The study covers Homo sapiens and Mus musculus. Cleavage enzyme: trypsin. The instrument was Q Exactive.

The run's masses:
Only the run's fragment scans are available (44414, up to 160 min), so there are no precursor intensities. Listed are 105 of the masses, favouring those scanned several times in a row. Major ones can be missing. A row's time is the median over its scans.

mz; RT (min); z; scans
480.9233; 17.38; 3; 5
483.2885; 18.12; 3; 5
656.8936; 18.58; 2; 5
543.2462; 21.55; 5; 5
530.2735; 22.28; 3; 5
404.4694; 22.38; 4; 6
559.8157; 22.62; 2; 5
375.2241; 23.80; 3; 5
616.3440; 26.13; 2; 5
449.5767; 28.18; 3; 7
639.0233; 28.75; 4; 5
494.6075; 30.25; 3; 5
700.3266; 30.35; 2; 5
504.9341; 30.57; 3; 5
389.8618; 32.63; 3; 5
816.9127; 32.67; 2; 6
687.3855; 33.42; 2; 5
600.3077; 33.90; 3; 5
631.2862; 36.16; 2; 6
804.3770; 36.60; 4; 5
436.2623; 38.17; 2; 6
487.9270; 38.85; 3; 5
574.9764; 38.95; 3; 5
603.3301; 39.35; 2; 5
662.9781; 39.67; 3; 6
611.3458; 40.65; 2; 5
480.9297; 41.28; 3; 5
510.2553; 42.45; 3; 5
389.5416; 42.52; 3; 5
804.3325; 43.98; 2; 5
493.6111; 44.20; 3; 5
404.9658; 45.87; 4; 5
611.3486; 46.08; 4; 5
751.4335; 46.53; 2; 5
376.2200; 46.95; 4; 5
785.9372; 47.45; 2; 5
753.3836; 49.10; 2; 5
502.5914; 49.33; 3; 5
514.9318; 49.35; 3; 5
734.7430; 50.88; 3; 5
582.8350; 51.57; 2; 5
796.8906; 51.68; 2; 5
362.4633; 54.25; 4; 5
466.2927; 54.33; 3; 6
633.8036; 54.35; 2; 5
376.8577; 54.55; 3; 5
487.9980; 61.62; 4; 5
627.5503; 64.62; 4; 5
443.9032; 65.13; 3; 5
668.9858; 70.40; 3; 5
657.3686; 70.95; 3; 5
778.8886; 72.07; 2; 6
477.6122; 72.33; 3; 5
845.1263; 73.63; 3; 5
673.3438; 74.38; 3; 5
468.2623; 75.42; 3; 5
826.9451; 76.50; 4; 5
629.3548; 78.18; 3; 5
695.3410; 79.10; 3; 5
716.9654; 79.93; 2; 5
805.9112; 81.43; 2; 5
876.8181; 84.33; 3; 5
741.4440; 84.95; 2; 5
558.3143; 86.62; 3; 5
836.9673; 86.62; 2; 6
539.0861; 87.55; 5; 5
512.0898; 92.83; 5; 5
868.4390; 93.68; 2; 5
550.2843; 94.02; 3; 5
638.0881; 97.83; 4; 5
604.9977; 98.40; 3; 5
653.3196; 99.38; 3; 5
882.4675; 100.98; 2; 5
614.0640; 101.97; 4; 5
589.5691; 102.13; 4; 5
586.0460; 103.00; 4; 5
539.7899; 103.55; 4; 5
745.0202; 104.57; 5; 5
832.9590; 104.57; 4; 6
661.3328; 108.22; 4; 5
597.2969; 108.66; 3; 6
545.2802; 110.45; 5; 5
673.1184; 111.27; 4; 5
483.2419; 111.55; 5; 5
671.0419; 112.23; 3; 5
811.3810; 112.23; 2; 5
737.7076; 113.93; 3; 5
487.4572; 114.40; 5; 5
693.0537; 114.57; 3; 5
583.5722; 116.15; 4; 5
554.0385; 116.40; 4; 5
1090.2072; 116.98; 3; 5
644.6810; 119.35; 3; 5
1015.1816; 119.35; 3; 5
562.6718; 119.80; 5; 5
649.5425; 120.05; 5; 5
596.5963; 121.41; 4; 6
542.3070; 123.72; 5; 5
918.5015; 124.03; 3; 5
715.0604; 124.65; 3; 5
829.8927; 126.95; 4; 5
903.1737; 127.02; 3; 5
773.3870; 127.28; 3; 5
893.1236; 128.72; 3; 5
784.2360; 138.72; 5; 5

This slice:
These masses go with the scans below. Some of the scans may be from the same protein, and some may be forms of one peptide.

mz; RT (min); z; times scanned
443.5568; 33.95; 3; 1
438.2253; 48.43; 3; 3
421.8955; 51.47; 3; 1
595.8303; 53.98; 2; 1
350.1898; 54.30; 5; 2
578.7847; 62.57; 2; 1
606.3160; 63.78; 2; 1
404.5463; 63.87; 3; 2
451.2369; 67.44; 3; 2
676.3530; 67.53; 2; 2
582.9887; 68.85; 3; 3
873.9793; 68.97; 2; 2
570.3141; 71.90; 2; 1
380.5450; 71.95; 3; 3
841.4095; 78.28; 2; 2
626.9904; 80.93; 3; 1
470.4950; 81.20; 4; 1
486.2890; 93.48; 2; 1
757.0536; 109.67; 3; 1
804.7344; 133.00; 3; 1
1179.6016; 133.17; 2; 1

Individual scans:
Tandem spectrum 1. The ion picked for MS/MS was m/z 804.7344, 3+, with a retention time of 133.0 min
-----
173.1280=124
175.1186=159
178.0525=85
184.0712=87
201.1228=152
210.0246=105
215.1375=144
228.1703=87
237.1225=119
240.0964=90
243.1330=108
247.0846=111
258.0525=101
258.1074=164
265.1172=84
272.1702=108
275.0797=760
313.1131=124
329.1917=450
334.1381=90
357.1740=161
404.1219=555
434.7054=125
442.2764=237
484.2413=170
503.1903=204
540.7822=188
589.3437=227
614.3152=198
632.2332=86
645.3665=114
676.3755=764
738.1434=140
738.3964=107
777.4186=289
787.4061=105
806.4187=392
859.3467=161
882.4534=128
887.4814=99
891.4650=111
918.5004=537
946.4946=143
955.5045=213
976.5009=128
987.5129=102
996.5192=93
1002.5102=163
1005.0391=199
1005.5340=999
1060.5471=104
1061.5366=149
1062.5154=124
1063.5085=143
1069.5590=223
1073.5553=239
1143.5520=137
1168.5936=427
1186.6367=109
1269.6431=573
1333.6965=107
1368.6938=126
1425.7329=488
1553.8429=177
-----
Ions assigned:
ion	m/z
int VT-CO	173.1280
y1	175.1186
int VT	201.1228
int LE-CO	215.1375
int VK	228.1703
int TY-CO	237.1225
int EQ-H2O	240.0964
int LE	243.1330
a2	247.0846
b2-NH3	258.0525
int EQ	258.1074
int TY	265.1172
y2	272.1702
b2	275.0797
y3	329.1917
int VEQ	357.1740
b3	404.1219
y4	442.2764
b4	503.1903
y5	589.3437
b5	632.2332
y6	676.3755
y14²⁺	777.4186
y7-H2O	787.4061
y8	918.5004
y17-H2O²⁺	946.4946
y17²⁺	955.5045
y18-NH3²⁺	996.5192
y18²⁺	1005.0391
y9	1005.5340
y19-H2O²⁺	1060.5471
y19²⁺	1069.5590
b10	1143.5520
y10	1168.5936
y11	1269.6431
y13	1425.7329
Peptide: NC[+57.0215]EVEQVKGVTYSLESFLGPR (near certain)
Protein: Phosphatidylserine decarboxylase proenzyme, mitochondrial (PISD, Q9UG56)

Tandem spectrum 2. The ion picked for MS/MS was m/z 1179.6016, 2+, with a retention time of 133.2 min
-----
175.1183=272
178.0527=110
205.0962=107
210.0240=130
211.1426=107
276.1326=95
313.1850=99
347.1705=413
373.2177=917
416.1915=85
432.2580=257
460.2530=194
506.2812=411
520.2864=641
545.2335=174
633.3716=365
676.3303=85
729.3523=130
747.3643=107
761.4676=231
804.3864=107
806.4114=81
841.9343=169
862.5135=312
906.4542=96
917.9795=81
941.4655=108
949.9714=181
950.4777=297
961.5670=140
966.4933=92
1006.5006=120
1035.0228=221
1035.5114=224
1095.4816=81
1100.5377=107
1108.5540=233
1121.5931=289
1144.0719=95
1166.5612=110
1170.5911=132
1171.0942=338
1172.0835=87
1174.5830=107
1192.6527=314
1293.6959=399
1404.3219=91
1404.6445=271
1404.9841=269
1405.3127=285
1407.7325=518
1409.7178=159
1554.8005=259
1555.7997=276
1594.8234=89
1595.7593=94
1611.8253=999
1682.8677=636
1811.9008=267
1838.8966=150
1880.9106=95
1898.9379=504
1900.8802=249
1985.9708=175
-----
Ions assigned:
ion	m/z
y1	175.1183
int FG	205.0962
int AFG	276.1326
b4	347.1705
y3	373.2177
a5	432.2580
b5	460.2530
y4	520.2864
y5	633.3716
b7	676.3303
b8-H2O	729.3523
b8	747.3643
y6	761.4676
b9	804.3864
y14²⁺	806.4114
y15²⁺	841.9343
y7	862.5135
y16²⁺	906.4542
y17-NH3²⁺	941.4655
y17²⁺	949.9714
y17²⁺ 13C	950.4777
y8	961.5670
y18²⁺	1006.5006
y19²⁺	1035.0228
y20²⁺	1108.5540
y21²⁺	1144.0719
prec-H2O²⁺	1170.5911
prec-NH3²⁺	1171.0942
y10	1192.6527
y11	1293.6959
y12	1407.7325
y13	1554.8005
y13 13C	1555.7997
y14	1611.8253
y15	1682.8677
y16	1811.9008
b18	1838.8966
y17-H2O	1880.9106
y17	1898.9379
b19	1985.9708
Peptide: AAFGLSEAGFNTAC[+57.0215]VTKLFPTR (near certain)
Protein: Succinate dehydrogenase [ubiquinone] flavoprotein subunit, mitochondrial (SDHA, P31040)

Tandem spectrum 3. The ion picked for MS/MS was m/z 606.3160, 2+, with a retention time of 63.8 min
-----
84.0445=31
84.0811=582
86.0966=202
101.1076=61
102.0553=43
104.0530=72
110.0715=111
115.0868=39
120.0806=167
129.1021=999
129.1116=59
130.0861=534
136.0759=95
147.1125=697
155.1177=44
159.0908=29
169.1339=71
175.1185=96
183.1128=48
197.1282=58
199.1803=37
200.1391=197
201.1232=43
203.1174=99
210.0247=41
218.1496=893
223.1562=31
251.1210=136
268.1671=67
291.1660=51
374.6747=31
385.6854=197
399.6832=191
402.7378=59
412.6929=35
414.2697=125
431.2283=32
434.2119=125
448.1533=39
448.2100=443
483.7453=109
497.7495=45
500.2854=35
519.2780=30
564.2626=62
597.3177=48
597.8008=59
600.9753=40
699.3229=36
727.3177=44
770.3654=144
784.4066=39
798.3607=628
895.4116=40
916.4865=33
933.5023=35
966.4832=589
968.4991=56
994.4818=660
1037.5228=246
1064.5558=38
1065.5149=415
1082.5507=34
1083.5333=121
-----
Ions assigned:
ion	m/z
imm. E-H2O	84.0445
imm. K-NH3	84.0811
imm. K	101.1076
imm. E	102.0553
imm. M	104.0530
imm. F	120.0806
y1-H2O	129.1021
imm. R	129.1116
y1-NH3	130.0861
imm. Y	136.0759
y1	147.1125
int PV-CO	169.1339
int PV	197.1282
y2-H2O	200.1391
y2-NH3	201.1232
y2	218.1496
a2	251.1210
int APV	268.1671
b6²⁺	399.6832
y7²⁺	402.7378
y4	414.2697
int YAPV	431.2283
b7²⁺	448.2100
b8²⁺	497.7495
b4	564.2626
prec-NH3²⁺	597.8008
a5	699.3229
b5	727.3177
a6	770.3654
b6	798.3607
b7	895.4116
y8-NH3	916.4865
y8	933.5023
a8	966.4832
b8	994.4818
a9	1037.5228
y9	1064.5558
b9	1065.5149
Peptide: FMERYAPVAK (near certain)
Protein: Succinate dehydrogenase [ubiquinone] flavoprotein subunit, mitochondrial (SDHA, P31040)

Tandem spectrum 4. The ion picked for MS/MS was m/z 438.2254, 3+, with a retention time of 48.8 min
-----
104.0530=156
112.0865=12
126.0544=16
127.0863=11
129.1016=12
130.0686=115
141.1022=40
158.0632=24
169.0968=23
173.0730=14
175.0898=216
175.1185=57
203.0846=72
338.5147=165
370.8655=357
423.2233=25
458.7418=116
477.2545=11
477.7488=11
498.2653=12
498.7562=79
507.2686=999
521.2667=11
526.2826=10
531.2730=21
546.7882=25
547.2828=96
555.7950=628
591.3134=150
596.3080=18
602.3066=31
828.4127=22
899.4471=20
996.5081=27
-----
Ions assigned:
ion	m/z
imm. M	104.0530
imm. R-NH3	112.0865
int AP-CO	141.1022
int AP	169.0968
a2	175.0898
y1	175.1185
b2	203.0846
y9³⁺	338.5147
y10³⁺	370.8655
y7²⁺	423.2233
y8²⁺	458.7418
y9-H2O²⁺	498.2653
y9-NH3²⁺	498.7562
y9²⁺	507.2686
y4	531.2730
y10-H2O²⁺	546.7882
y10-NH3²⁺	547.2828
y10²⁺	555.7950
y11²⁺	591.3134
y5	602.3066
y7-NH3	828.4127
y8-NH3	899.4471
y9-NH3	996.5081
Peptide: MAPPASRAPQMR (near certain)
Protein: Coiled-coil-helix-coiled-coil-helix domain-containing protein 2 (CHCHD2, Q9Y6H1) (or a close relative)

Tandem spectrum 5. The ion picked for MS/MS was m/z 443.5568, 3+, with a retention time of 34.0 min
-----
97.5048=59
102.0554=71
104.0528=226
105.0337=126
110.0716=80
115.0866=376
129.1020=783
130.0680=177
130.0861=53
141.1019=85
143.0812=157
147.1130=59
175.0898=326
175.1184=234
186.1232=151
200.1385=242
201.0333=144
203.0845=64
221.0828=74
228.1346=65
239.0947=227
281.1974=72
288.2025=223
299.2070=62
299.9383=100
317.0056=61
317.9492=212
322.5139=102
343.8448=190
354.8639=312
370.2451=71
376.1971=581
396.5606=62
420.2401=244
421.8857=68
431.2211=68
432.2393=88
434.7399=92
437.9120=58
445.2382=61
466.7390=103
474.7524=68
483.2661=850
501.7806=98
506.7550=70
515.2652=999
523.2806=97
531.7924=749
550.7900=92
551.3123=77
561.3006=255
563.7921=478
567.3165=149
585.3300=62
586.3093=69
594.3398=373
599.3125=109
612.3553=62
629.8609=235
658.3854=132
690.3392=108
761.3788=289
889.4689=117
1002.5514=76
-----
Compared with scan 4, the neutral mass is about 15.99 Da heavier. Shared peaks include that scan's b2 and y1. Moved by the same mass, divided by the ion's charge: that scan's y7²⁺ to 431.2211, y8²⁺ to 466.7390, y9²⁺ to 515.2652, y9³⁺ to 343.8448, y10²⁺ to 563.7921.
Ions assigned:
ion	m/z
imm. M	104.0528
a2	175.0898
y1	175.1184
b2	203.0845
y9³⁺	343.8448
y10³⁺	376.1971
y7²⁺	431.2211
y8-CH4SO²⁺	434.7399
y8²⁺	466.7390
y4-CH4SO	483.2661
y9-NH3²⁺	506.7550
y9²⁺	515.2652
y10-CH4SO²⁺	531.7924
y10²⁺	563.7921
y11²⁺	599.3125
Peptide: MAPPASRAPQM[+15.9949]R (near certain)
Protein: Coiled-coil-helix-coiled-coil-helix domain-containing protein 2 (CHCHD2, Q9Y6H1) (or a close relative)
Probable co-eluting peptide: AAGKLKAEGSEIR, charge 3, m/z 443.92; its peaks: b2 143.0812, y2 288.2025, y5 561.3006, y6 690.3392, y7 761.3788, y8 889.4689, y9 1002.5514

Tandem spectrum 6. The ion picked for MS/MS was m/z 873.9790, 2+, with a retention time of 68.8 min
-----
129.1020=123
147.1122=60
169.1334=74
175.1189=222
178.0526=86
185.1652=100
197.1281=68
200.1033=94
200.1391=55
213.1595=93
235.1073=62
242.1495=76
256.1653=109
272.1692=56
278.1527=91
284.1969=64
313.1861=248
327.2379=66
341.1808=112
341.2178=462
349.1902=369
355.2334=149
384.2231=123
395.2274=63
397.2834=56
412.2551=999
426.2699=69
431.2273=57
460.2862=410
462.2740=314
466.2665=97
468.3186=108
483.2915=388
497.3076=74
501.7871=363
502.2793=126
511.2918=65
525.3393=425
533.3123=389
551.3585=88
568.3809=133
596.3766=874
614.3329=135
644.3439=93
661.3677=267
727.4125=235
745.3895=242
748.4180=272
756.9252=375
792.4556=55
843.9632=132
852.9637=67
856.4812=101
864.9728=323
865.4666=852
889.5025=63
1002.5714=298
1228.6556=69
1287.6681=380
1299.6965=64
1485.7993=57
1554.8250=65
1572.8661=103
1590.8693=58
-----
Ions assigned:
ion	m/z
y1	175.1189
b2	235.1073
b4	431.2273
y4	460.2862
y9²⁺	501.7871
y11-H2O²⁺	614.3329
b12²⁺	644.3439
b7	745.3895
y14-NH3²⁺	748.4180
y14²⁺	756.9252
y15²⁺	792.4556
prec-H2O²⁺	864.9728
prec-NH3²⁺	865.4666
y9	1002.5714
y11-NH3	1228.6556
b12	1287.6681
y12-NH3	1299.6965
b14	1485.7993
b15-H2O	1554.8250
b15	1572.8661
Peptide: YAPVAKDLASRDVVSR (near certain)
Protein: Succinate dehydrogenase [ubiquinone] flavoprotein subunit, mitochondrial (SDHA, P31040)

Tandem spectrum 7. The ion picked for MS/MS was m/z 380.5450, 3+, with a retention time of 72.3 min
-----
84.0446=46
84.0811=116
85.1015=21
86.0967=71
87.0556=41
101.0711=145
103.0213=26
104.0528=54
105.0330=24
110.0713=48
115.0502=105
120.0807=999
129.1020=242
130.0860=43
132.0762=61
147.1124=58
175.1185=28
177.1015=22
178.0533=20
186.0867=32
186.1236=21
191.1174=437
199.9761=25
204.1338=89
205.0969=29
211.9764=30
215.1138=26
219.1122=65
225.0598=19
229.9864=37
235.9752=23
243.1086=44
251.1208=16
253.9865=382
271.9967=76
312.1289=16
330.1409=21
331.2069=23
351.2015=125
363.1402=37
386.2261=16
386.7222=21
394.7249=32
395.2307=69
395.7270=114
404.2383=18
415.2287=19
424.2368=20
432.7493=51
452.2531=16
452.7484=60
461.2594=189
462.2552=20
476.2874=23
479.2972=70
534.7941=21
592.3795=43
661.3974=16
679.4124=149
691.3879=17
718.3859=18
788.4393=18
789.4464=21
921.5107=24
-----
Ions assigned:
ion	m/z
imm. Q-NH3	84.0446
imm. K-NH3	84.0811
imm. L/I	86.0967
int GG-CO	87.0556
imm. Q	101.0711
int GG	115.0502
imm. F	120.0807
y1-H2O	129.1020
y1-NH3	130.0860
y1	147.1124
int FG-CO	177.1015
int GQ	186.0867
y2-H2O	186.1236
a2	191.1174
y2	204.1338
int FG	205.0969
b2	219.1122
int GGQ	243.1086
int GGQS	330.1409
y6-H2O²⁺	331.2069
y3	351.2015
y7-H2O²⁺	395.2307
y7-NH3²⁺	395.7270
y7²⁺	404.2383
y8-NH3²⁺	424.2368
y8²⁺	432.7493
y9-H2O²⁺	452.2531
y9-NH3²⁺	452.7484
y9²⁺	461.2594
int SLKF	476.2874
y4	479.2972
y10²⁺	534.7941
y5	592.3795
y6-H2O	661.3974
y6	679.4124
y9	921.5107
Peptide: AFGGQSLKFGK (near certain)
Protein: Succinate dehydrogenase [ubiquinone] flavoprotein subunit, mitochondrial (SDHA, P31040)

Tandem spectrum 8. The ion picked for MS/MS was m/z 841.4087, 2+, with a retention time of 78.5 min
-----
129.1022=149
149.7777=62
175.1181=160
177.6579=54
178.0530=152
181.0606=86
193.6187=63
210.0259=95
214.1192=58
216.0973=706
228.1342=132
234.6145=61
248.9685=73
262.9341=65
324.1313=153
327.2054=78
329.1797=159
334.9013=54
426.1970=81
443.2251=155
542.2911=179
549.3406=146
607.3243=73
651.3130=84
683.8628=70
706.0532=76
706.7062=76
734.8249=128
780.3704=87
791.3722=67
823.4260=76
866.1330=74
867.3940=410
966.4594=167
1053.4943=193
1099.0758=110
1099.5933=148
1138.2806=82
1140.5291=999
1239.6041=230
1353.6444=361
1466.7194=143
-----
Ions assigned:
ion	m/z
y1	175.1181
int NV	214.1192
b2	216.0973
int LN	228.1342
b3	329.1797
b4-NH3	426.1970
b4	443.2251
b5	542.2911
y5	651.3130
y6	780.3704
y7	867.3940
y8	966.4594
y9	1053.4943
y10	1140.5291
y11	1239.6041
y12	1353.6444
y13	1466.7194
Peptide: SQLNVSSVSEQNAYR (near certain)
Protein: Nucleic acid dioxygenase ALKBH1 (ALKBH1, Q13686)

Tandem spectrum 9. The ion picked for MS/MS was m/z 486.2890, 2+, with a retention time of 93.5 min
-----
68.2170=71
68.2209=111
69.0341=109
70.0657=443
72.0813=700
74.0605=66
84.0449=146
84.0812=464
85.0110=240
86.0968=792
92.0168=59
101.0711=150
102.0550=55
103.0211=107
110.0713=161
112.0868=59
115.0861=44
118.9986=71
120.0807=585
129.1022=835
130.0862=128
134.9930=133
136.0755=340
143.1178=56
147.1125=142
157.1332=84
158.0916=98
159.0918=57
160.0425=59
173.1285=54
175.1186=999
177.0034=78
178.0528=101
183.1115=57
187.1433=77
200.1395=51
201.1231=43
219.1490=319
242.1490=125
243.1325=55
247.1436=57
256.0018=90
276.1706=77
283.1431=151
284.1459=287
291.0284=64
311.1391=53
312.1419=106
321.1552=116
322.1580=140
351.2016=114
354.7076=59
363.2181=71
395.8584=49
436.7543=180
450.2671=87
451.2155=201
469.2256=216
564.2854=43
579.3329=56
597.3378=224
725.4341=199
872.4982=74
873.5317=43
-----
Ions assigned:
ion	m/z
imm. V	72.0813
imm. K-NH3	84.0812
imm. F	120.0807
y1-H2O	129.1022
y1-NH3	130.0862
y1	147.1125
a2	219.1490
b2	247.1436
y2-H2O	276.1706
y3	351.2016
y6-NH3²⁺	354.7076
y6²⁺	363.2181
y7²⁺	436.7543
y4	450.2671
y5	597.3378
y6	725.4341
y7	872.4982
Peptide: VFKFVGFK (near certain)
Protein: A-kinase anchor protein 12 (AKAP12, Q02952)

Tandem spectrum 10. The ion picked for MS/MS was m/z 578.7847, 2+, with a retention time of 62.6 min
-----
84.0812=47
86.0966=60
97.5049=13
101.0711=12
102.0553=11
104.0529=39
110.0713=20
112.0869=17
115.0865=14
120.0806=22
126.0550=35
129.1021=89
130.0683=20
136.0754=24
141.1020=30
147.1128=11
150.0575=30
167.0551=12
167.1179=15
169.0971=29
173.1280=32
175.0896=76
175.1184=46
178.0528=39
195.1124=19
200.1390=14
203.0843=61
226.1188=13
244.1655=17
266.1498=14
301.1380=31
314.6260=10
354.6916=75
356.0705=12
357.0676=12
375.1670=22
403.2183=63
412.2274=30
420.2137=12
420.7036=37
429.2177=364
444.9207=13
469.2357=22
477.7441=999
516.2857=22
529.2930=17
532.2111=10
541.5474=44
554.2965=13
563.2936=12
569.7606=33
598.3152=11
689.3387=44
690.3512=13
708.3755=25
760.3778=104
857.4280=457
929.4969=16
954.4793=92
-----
Compared with scan 4, this peptide measures about 156.10 Da lighter. Recurring here: that scan's b2. Moved by the same mass, divided by the ion's charge: scan 4's y4 to 375.1670 (y3 here), y9²⁺ to 429.2177 (y8²⁺ here), y10²⁺ to 477.7441 (y9²⁺ here).
Ions assigned:
ion	m/z
imm. Q	101.0711
imm. M	104.0529
imm. R-NH3	112.0869
int AP-CO	141.1020
y1	150.0575
int PP-CO	167.1179
int AP	169.0971
a2	175.0896
int PP	195.1124
b2	203.0843
int PQ	226.1188
int APP	266.1498
y3	375.1670
int PASR	412.2274
y8-H2O²⁺	420.2137
y8-NH3²⁺	420.7036
y8²⁺	429.2177
y9-NH3²⁺	469.2357
y9²⁺	477.7441
y6	689.3387
y7	760.3778
y8	857.4280
y9	954.4793
Peptide: MAPPASRAPQM (near certain)
Protein: Coiled-coil-helix-coiled-coil-helix domain-containing protein 2 (CHCHD2, Q9Y6H1) (or a close relative)

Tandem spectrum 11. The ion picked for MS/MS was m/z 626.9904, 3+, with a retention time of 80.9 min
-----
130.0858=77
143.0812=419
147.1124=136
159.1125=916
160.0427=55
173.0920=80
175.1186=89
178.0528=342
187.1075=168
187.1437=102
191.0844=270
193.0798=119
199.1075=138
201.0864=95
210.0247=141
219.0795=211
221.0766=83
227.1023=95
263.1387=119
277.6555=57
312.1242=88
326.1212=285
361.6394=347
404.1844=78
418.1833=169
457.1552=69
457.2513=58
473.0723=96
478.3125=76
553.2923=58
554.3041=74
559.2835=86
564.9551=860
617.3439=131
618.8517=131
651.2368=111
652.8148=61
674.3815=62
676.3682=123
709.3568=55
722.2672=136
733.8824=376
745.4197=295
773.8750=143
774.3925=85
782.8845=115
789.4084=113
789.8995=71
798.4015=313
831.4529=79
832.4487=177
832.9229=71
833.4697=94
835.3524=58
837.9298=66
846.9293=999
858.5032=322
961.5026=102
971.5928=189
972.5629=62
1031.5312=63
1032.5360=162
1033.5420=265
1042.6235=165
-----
Ions assigned:
ion	m/z
y1-NH3	130.0858
y1	147.1124
a2	159.1125
int AE-CO	173.0920
b2	187.1075
int PE-CO	199.1075
int AE	201.0864
int PE	227.1023
int PEDD	457.1552
y15³⁺	564.9551
y11²⁺	618.8517
int PEDDGH	651.2368
y5	674.3815
y12²⁺	676.3682
y13²⁺	733.8824
y6	745.4197
y14²⁺	798.4015
y15-H2O²⁺	837.9298
y15²⁺	846.9293
y7	858.5032
y8	971.5928
y9	1042.6235
Peptide: SVPEDDGHALLAERIEK (near certain)
Protein: A-kinase anchor protein 12 (AKAP12, Q02952)

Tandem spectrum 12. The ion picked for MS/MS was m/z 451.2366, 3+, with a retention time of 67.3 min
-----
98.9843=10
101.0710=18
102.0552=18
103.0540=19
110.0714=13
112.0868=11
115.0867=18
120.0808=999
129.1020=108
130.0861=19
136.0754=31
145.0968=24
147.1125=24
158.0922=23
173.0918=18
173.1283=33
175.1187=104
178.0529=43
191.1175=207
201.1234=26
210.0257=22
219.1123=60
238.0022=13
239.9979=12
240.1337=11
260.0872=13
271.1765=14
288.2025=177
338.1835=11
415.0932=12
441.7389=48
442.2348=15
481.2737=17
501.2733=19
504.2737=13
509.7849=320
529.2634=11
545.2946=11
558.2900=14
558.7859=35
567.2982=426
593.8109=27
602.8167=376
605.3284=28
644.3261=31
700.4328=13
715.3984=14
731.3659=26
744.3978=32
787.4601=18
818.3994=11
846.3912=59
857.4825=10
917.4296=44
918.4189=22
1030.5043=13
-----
Ions assigned:
ion	m/z
imm. E	102.0552
imm. R-NH3	112.0868
imm. F	120.0808
y1-NH3	158.0922
int SI-CO	173.1283
y1	175.1187
a2	191.1175
int SI	201.1234
b2	219.1123
int DGS	260.0872
y2-NH3	271.1765
y2	288.2025
y8²⁺	481.2737
y9-NH3²⁺	501.2733
y4	504.2737
y9²⁺	509.7849
y10-H2O²⁺	558.2900
y10-NH3²⁺	558.7859
y10²⁺	567.2982
y11-H2O²⁺	593.8109
y11²⁺	602.8167
y5	605.3284
y6-NH3	744.3978
y7-NH3	857.4825
Peptide: FADGSIRTSELR (near certain)
Protein: Succinate dehydrogenase [ubiquinone] flavoprotein subunit, mitochondrial (SDHA, P31040)

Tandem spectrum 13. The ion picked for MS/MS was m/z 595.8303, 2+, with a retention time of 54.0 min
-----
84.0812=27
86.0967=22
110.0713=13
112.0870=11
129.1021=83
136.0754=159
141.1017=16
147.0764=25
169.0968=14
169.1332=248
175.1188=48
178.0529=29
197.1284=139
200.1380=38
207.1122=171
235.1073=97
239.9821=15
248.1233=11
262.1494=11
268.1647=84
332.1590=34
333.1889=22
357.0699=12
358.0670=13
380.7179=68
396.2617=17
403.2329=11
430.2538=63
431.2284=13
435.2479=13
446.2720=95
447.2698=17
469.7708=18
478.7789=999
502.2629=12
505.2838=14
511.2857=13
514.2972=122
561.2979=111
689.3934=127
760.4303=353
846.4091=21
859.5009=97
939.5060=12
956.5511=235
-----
Compared with scan 6, the neutral mass is about 556.30 Da lighter. Recurring here: that scan's b2, b4 and y1. Moved by the same mass, divided by the ion's charge: that scan's y9 to 446.2720 (y4 here), y14²⁺ to 478.7789 (y9²⁺ here), y15²⁺ to 514.2972 (y10²⁺ here).
Ions assigned:
ion	m/z
imm. K-NH3	84.0812
imm. L/I	86.0967
imm. R-NH3	112.0870
imm. Y	136.0754
int AP-CO	141.1017
int AP	169.0968
int PV-CO	169.1332
y1	175.1188
int PV	197.1284
int AK	200.1380
a2	207.1122
b2	235.1073
y2	262.1494
int APV	268.1647
b3	332.1590
y3	333.1889
y7²⁺	380.7179
int PVAK	396.2617
a4	403.2329
y8²⁺	430.2538
b4	431.2284
y4	446.2720
y9-H2O²⁺	469.7708
y9²⁺	478.7789
b5	502.2629
int PVAKD	511.2857
y10²⁺	514.2972
y5	561.2979
y6	689.3934
y7	760.4303
y8	859.5009
y9	956.5511
Peptide: YAPVAKDLASR (near certain)
Protein: Succinate dehydrogenase [ubiquinone] flavoprotein subunit, mitochondrial (SDHA, P31040)

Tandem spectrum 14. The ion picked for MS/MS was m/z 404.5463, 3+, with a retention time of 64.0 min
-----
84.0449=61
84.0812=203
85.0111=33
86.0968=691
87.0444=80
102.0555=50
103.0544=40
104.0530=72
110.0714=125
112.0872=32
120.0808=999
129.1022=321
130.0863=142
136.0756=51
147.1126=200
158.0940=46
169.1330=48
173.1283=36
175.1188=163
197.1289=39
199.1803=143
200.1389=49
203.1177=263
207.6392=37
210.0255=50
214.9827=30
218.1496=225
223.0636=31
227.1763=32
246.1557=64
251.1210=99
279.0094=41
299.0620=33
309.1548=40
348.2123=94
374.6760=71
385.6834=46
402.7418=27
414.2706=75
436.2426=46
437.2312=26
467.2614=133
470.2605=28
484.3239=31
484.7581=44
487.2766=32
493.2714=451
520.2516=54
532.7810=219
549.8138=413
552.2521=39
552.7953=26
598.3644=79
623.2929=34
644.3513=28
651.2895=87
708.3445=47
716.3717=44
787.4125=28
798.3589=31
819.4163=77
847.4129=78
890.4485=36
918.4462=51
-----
The same neutral mass as scan 3, in a different charge state and at about the same time. The peaks in common include that scan's b6, y1, y2, y4 and y7²⁺.
Ions assigned:
ion	m/z
imm. E-H2O	84.0449
imm. K-NH3	84.0812
imm. E	102.0555
imm. M	104.0530
imm. R-NH3	112.0872
imm. F	120.0808
y1-H2O	129.1022
y1-NH3	130.0863
imm. Y	136.0756
y1	147.1126
y2-H2O	200.1389
y4²⁺	207.6392
y2	218.1496
a2	251.1210
y7²⁺	402.7418
y4	414.2706
y8²⁺	467.2614
int ERYA	520.2516
y9²⁺	532.7810
b6	798.3589
Peptide: FMERYAPVAK (near certain)
Protein: Succinate dehydrogenase [ubiquinone] flavoprotein subunit, mitochondrial (SDHA, P31040)

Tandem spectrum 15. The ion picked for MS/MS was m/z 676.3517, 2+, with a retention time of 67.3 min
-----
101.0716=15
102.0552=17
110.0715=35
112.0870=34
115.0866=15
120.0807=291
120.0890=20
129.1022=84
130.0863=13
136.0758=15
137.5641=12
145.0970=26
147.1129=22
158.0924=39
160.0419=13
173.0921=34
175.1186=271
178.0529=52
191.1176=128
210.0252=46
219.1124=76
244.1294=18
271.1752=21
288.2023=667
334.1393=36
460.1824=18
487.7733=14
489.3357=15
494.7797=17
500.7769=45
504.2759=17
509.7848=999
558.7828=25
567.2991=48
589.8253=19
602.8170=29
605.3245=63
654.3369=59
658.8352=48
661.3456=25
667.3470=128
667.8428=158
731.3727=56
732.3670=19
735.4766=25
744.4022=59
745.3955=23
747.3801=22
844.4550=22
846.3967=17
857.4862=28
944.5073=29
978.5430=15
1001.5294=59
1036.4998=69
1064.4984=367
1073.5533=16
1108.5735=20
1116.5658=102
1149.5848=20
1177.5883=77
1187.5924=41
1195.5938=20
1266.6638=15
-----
The same neutral mass as scan 12, in a different charge state and at about the same time. Shared peaks include scan 12's b2, y1, y2, y4, y5, y9²⁺, y10²⁺ and y11²⁺.
Ions assigned:
ion	m/z
imm. E	102.0552
imm. R-NH3	112.0870
imm. F	120.0807
y1-NH3	158.0924
y1	175.1186
a2	191.1176
b2	219.1124
y2-NH3	271.1752
y2	288.2023
b3	334.1393
b5-H2O	460.1824
y9-H2O²⁺	500.7769
y4	504.2759
y9²⁺	509.7848
y10-NH3²⁺	558.7828
y10²⁺	567.2991
y11²⁺	602.8170
y5	605.3245
prec-H2O²⁺	667.3470
prec-NH3²⁺	667.8428
y6-NH3	744.4022
b7	747.3801
y7-NH3	857.4862
y8-NH3	944.5073
y9-NH3	1001.5294
a10	1036.4998
b10	1064.4984
y10-NH3	1116.5658
a11	1149.5848
b11	1177.5883
y11-NH3	1187.5924
Peptide: FADGSIRTSELR (near certain)
Protein: Succinate dehydrogenase [ubiquinone] flavoprotein subunit, mitochondrial (SDHA, P31040)

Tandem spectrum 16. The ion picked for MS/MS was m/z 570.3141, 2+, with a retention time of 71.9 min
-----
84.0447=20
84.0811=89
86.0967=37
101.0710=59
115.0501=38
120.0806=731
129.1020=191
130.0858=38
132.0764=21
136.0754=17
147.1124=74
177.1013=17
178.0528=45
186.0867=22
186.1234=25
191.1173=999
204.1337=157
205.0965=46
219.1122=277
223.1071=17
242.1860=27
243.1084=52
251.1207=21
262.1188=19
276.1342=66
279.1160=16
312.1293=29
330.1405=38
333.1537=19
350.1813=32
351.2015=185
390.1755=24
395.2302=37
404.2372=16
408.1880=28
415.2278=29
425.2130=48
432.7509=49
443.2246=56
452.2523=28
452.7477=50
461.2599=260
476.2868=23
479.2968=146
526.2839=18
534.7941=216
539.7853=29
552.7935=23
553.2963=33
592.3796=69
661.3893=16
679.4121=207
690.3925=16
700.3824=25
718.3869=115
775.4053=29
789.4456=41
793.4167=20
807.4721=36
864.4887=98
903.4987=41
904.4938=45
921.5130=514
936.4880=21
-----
Same neutral mass as scan 7, in a different charge state and at about the same time. Recurring here: scan 7's y4, y5, y6, y7²⁺, y8²⁺, y9, y9²⁺ and y10²⁺.
Ions assigned:
ion	m/z
imm. Q-NH3	84.0447
imm. K-NH3	84.0811
imm. L/I	86.0967
imm. Q	101.0710
int GG	115.0501
imm. F	120.0806
y1-H2O	129.1020
y1-NH3	130.0858
y1	147.1124
int FG-CO	177.1013
int GQ	186.0867
y2-H2O	186.1234
a2	191.1173
y2	204.1337
int FG	205.0965
b2	219.1122
int LK	242.1860
int GGQ	243.1084
int FGG	262.1188
b3	276.1342
int GGQS	330.1405
b4	333.1537
y3	351.2015
int FGGQ	390.1755
y7-H2O²⁺	395.2302
y7²⁺	404.2372
y8²⁺	432.7509
y9-H2O²⁺	452.2523
y9-NH3²⁺	452.7477
y9²⁺	461.2599
int SLKF	476.2868
y4	479.2968
y10-NH3²⁺	526.2839
y10²⁺	534.7941
y5	592.3796
y6	679.4121
y7	807.4721
y8	864.4887
y9-H2O	903.4987
y9-NH3	904.4938
y9	921.5130
b9	936.4880
Peptide: AFGGQSLKFGK (near certain)
Protein: Succinate dehydrogenase [ubiquinone] flavoprotein subunit, mitochondrial (SDHA, P31040)

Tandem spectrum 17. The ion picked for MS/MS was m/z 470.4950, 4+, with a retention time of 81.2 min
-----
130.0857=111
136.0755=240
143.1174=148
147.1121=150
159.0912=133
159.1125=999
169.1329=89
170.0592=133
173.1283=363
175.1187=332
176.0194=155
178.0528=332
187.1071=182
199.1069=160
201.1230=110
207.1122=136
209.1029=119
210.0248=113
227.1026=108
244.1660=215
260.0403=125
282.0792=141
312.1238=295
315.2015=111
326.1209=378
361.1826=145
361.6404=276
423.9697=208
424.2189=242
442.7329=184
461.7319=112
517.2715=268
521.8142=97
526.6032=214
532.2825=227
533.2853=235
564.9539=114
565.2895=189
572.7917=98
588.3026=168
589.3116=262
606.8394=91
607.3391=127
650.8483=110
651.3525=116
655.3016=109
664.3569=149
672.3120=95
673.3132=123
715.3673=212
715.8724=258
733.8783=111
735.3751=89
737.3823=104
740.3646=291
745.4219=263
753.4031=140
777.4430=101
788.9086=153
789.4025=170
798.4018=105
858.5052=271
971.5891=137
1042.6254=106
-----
Same neutral mass as scan 11, at another charge and at about the same time. Shared peaks include that scan's y1, y6, y7, y8, y9, y13²⁺, y14²⁺ and y15³⁺.
Ions assigned:
ion	m/z
y1-NH3	130.0857
y1	147.1121
a2	159.1125
b2	187.1071
y15⁴⁺	423.9697
y15⁴⁺ 13C	424.2189
y9²⁺	521.8142
y15³⁺	564.9539
y15³⁺ 13C	565.2895
y13²⁺	733.8783
y6	745.4219
y14-H2O²⁺	789.4025
y14²⁺	798.4018
y7	858.5052
y8	971.5891
y9	1042.6254
Peptide: SVPEDDGHALLAERIEK (near certain)
Protein: A-kinase anchor protein 12 (AKAP12, Q02952)

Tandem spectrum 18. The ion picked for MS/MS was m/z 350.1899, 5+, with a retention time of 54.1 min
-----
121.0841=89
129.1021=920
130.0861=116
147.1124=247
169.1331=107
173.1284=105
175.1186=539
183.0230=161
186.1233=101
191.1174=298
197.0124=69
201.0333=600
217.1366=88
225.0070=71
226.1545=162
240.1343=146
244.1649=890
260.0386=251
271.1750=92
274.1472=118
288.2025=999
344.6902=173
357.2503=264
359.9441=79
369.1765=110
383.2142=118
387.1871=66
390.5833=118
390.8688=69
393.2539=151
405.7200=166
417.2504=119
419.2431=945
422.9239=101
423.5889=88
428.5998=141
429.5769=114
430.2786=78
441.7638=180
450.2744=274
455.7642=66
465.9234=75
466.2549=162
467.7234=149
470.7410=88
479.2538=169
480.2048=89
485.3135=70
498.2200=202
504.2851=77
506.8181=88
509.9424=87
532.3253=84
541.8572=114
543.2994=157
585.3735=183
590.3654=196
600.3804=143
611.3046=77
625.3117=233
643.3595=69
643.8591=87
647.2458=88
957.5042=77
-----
Ions assigned:
ion	m/z
y1	175.1186
a2	191.1174
y3	383.2142
y8²⁺	405.7200
y9-NH3²⁺	470.7410
y9²⁺	479.2538
y15³⁺	509.9424
y10²⁺	543.2994
y6	625.3117
y12²⁺	643.3595
y12²⁺ 13C	643.8591
y9	957.5042
Peptide: AFGGQSLKFGKGGQAHR picked at isotope +1 (near certain)
Protein: Succinate dehydrogenase [ubiquinone] flavoprotein subunit, mitochondrial (SDHA, P31040)

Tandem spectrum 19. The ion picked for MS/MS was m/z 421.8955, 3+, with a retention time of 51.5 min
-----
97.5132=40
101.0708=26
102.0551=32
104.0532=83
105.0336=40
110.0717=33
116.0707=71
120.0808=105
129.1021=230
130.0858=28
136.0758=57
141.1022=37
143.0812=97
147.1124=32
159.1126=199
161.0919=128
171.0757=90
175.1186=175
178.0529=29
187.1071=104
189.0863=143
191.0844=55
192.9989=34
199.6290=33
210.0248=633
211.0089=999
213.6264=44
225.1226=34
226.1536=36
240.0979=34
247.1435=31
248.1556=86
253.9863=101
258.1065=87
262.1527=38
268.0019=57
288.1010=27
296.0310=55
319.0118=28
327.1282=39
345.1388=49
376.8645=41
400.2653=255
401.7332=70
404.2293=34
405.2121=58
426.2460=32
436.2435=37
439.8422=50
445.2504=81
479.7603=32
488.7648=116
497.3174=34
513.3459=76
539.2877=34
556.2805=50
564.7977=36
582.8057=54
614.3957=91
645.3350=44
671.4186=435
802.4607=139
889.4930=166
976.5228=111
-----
Ions assigned:
ion	m/z
imm. M	104.0532
a2	159.1126
y1	175.1186
b2	187.1071
y3	400.2653
y7²⁺	401.7332
y8-H2O²⁺	436.2435
y8²⁺	445.2504
y9-H2O²⁺	479.7603
y9²⁺	488.7648
y4	513.3459
y10²⁺	539.2877
y11²⁺	582.8057
y5	614.3957
y6	671.4186
y7	802.4607
y8	889.4930
y9	976.5228
Peptide: VSTSSMGTLPKR (near certain)
Protein: Hydroxymethylglutaryl-CoA lyase, mitochondrial (HMGCL, P35914)

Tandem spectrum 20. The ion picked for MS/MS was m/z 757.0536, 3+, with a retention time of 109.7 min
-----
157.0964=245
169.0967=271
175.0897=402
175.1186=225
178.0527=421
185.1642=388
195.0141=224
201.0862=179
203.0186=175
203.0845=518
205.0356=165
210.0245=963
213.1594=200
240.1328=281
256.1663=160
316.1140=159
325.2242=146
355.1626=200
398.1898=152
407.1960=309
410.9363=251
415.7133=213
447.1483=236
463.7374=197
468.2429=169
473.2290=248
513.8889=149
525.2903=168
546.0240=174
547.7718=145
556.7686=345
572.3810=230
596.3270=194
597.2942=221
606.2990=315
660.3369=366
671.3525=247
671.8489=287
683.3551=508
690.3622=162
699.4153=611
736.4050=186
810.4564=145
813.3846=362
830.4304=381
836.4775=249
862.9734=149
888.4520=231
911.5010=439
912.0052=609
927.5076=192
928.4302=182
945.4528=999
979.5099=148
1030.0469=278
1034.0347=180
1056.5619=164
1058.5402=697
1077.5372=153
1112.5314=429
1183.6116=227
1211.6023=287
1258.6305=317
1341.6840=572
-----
Ions assigned:
ion	m/z
y1	175.1186
b8-H2O²⁺	398.1898
b8²⁺	407.1960
y8²⁺	415.7133
b9²⁺	463.7374
y9²⁺	473.2290
y5	525.2903
b11-H2O²⁺	547.7718
b11²⁺	556.7686
y6	596.3270
b12-H2O²⁺	597.2942
b12²⁺	606.2990
y7	683.3551
b8	813.3846
y8	830.4304
y9-NH3	928.4302
y9	945.4528
y10	1058.5402
b11	1112.5314
a12	1183.6116
b12	1211.6023
Peptide: QSRPGTADLEGVIDFSAAHAAR (very likely)
Protein: Nucleic acid dioxygenase ALKBH1 (ALKBH1, Q13686)

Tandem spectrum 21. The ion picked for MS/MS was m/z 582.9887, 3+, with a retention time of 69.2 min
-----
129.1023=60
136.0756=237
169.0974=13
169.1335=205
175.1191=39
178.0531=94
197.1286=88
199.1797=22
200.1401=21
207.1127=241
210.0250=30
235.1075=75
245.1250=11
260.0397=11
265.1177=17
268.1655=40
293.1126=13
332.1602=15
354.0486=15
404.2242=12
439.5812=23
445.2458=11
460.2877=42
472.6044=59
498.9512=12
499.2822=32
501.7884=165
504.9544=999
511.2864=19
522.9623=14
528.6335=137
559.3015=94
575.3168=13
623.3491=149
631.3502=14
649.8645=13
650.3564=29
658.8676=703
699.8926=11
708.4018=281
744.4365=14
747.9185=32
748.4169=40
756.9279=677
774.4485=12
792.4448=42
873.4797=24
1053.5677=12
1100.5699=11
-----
Same neutral mass as scan 6, at another charge and at about the same time. Recurring here: scan 6's b2, y1, y4, y9²⁺, y14²⁺ and y15²⁺.
Ions assigned:
ion	m/z
imm. Y	136.0756
int AP	169.0974
int PV-CO	169.1335
y1	175.1191
int PV	197.1286
int AK	200.1401
a2	207.1127
b2	235.1075
y2-NH3	245.1250
int APV	268.1655
b3	332.1602
y8²⁺	445.2458
y4	460.2877
y13³⁺	472.6044
y9²⁺	501.7884
y14³⁺	504.9544
int PVAKD	511.2864
y15³⁺	528.6335
y10²⁺	559.3015
y5	575.3168
y11²⁺	623.3491
y12-H2O²⁺	649.8645
y12-NH3²⁺	650.3564
y12²⁺	658.8676
y13-NH3²⁺	699.8926
y13²⁺	708.4018
y14-H2O²⁺	747.9185
y14-NH3²⁺	748.4169
y14²⁺	756.9279
y15²⁺	792.4448
y10-NH3	1100.5699
Peptide: YAPVAKDLASRDVVSR (near certain)
Protein: Succinate dehydrogenase [ubiquinone] flavoprotein subunit, mitochondrial (SDHA, P31040)

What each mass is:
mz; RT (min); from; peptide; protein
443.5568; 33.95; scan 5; MAPPASRAPQM[+15.9949]R; CHCHD2 (or a close relative)
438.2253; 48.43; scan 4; MAPPASRAPQMR; CHCHD2 (or a close relative)
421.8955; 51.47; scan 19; VSTSSMGTLPKR; HMGCL
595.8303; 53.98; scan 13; YAPVAKDLASR; SDHA
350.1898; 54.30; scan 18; AFGGQSLKFGKGGQAHR picked at isotope +1; SDHA
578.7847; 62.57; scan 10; MAPPASRAPQM; CHCHD2 (or a close relative)
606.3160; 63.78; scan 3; FMERYAPVAK; SDHA
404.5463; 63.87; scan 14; FMERYAPVAK; SDHA
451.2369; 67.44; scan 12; FADGSIRTSELR; SDHA
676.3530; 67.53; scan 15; FADGSIRTSELR; SDHA
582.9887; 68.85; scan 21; YAPVAKDLASRDVVSR; SDHA
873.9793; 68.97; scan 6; YAPVAKDLASRDVVSR; SDHA
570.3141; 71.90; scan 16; AFGGQSLKFGK; SDHA
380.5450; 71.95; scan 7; AFGGQSLKFGK; SDHA
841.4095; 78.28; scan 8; SQLNVSSVSEQNAYR; ALKBH1
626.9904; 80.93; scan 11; SVPEDDGHALLAERIEK; AKAP12
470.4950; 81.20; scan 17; SVPEDDGHALLAERIEK; AKAP12
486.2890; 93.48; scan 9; VFKFVGFK; AKAP12
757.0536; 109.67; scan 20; QSRPGTADLEGVIDFSAAHAAR; ALKBH1
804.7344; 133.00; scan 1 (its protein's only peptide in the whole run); NC[+57.0215]EVEQVKGVTYSLESFLGPR; PISD (rests on one peptide)
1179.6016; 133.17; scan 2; AAFGLSEAGFNTAC[+57.0215]VTKLFPTR; SDHA

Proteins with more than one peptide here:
- Scans 2, 3, 6, 7, 12, 13, 14, 15, 16, 18 and 21: 7 peptides of Succinate dehydrogenase [ubiquinone] flavoprotein subunit, mitochondrial (SDHA, P31040). These scans cover residues 76-97, 172-188, 326-345 and 501-512 of its 664 residues.
- Scans 4, 5 and 10: 2 peptides of Coiled-coil-helix-coiled-coil-helix domain-containing protein 2 (CHCHD2, Q9Y6H1). These scans cover residues 12-23 of its 151 residues. Each could also come from a close relative.
- Scans 8 and 20: 2 peptides of Nucleic acid dioxygenase ALKBH1 (ALKBH1, Q13686). These scans cover residues 32-53 and 65-79 of its 389 residues.
- Scans 9, 11 and 17: 2 peptides of A-kinase anchor protein 12 (AKAP12, Q02952). These scans cover residues 175-182 and 1674-1690 of its 1782 residues.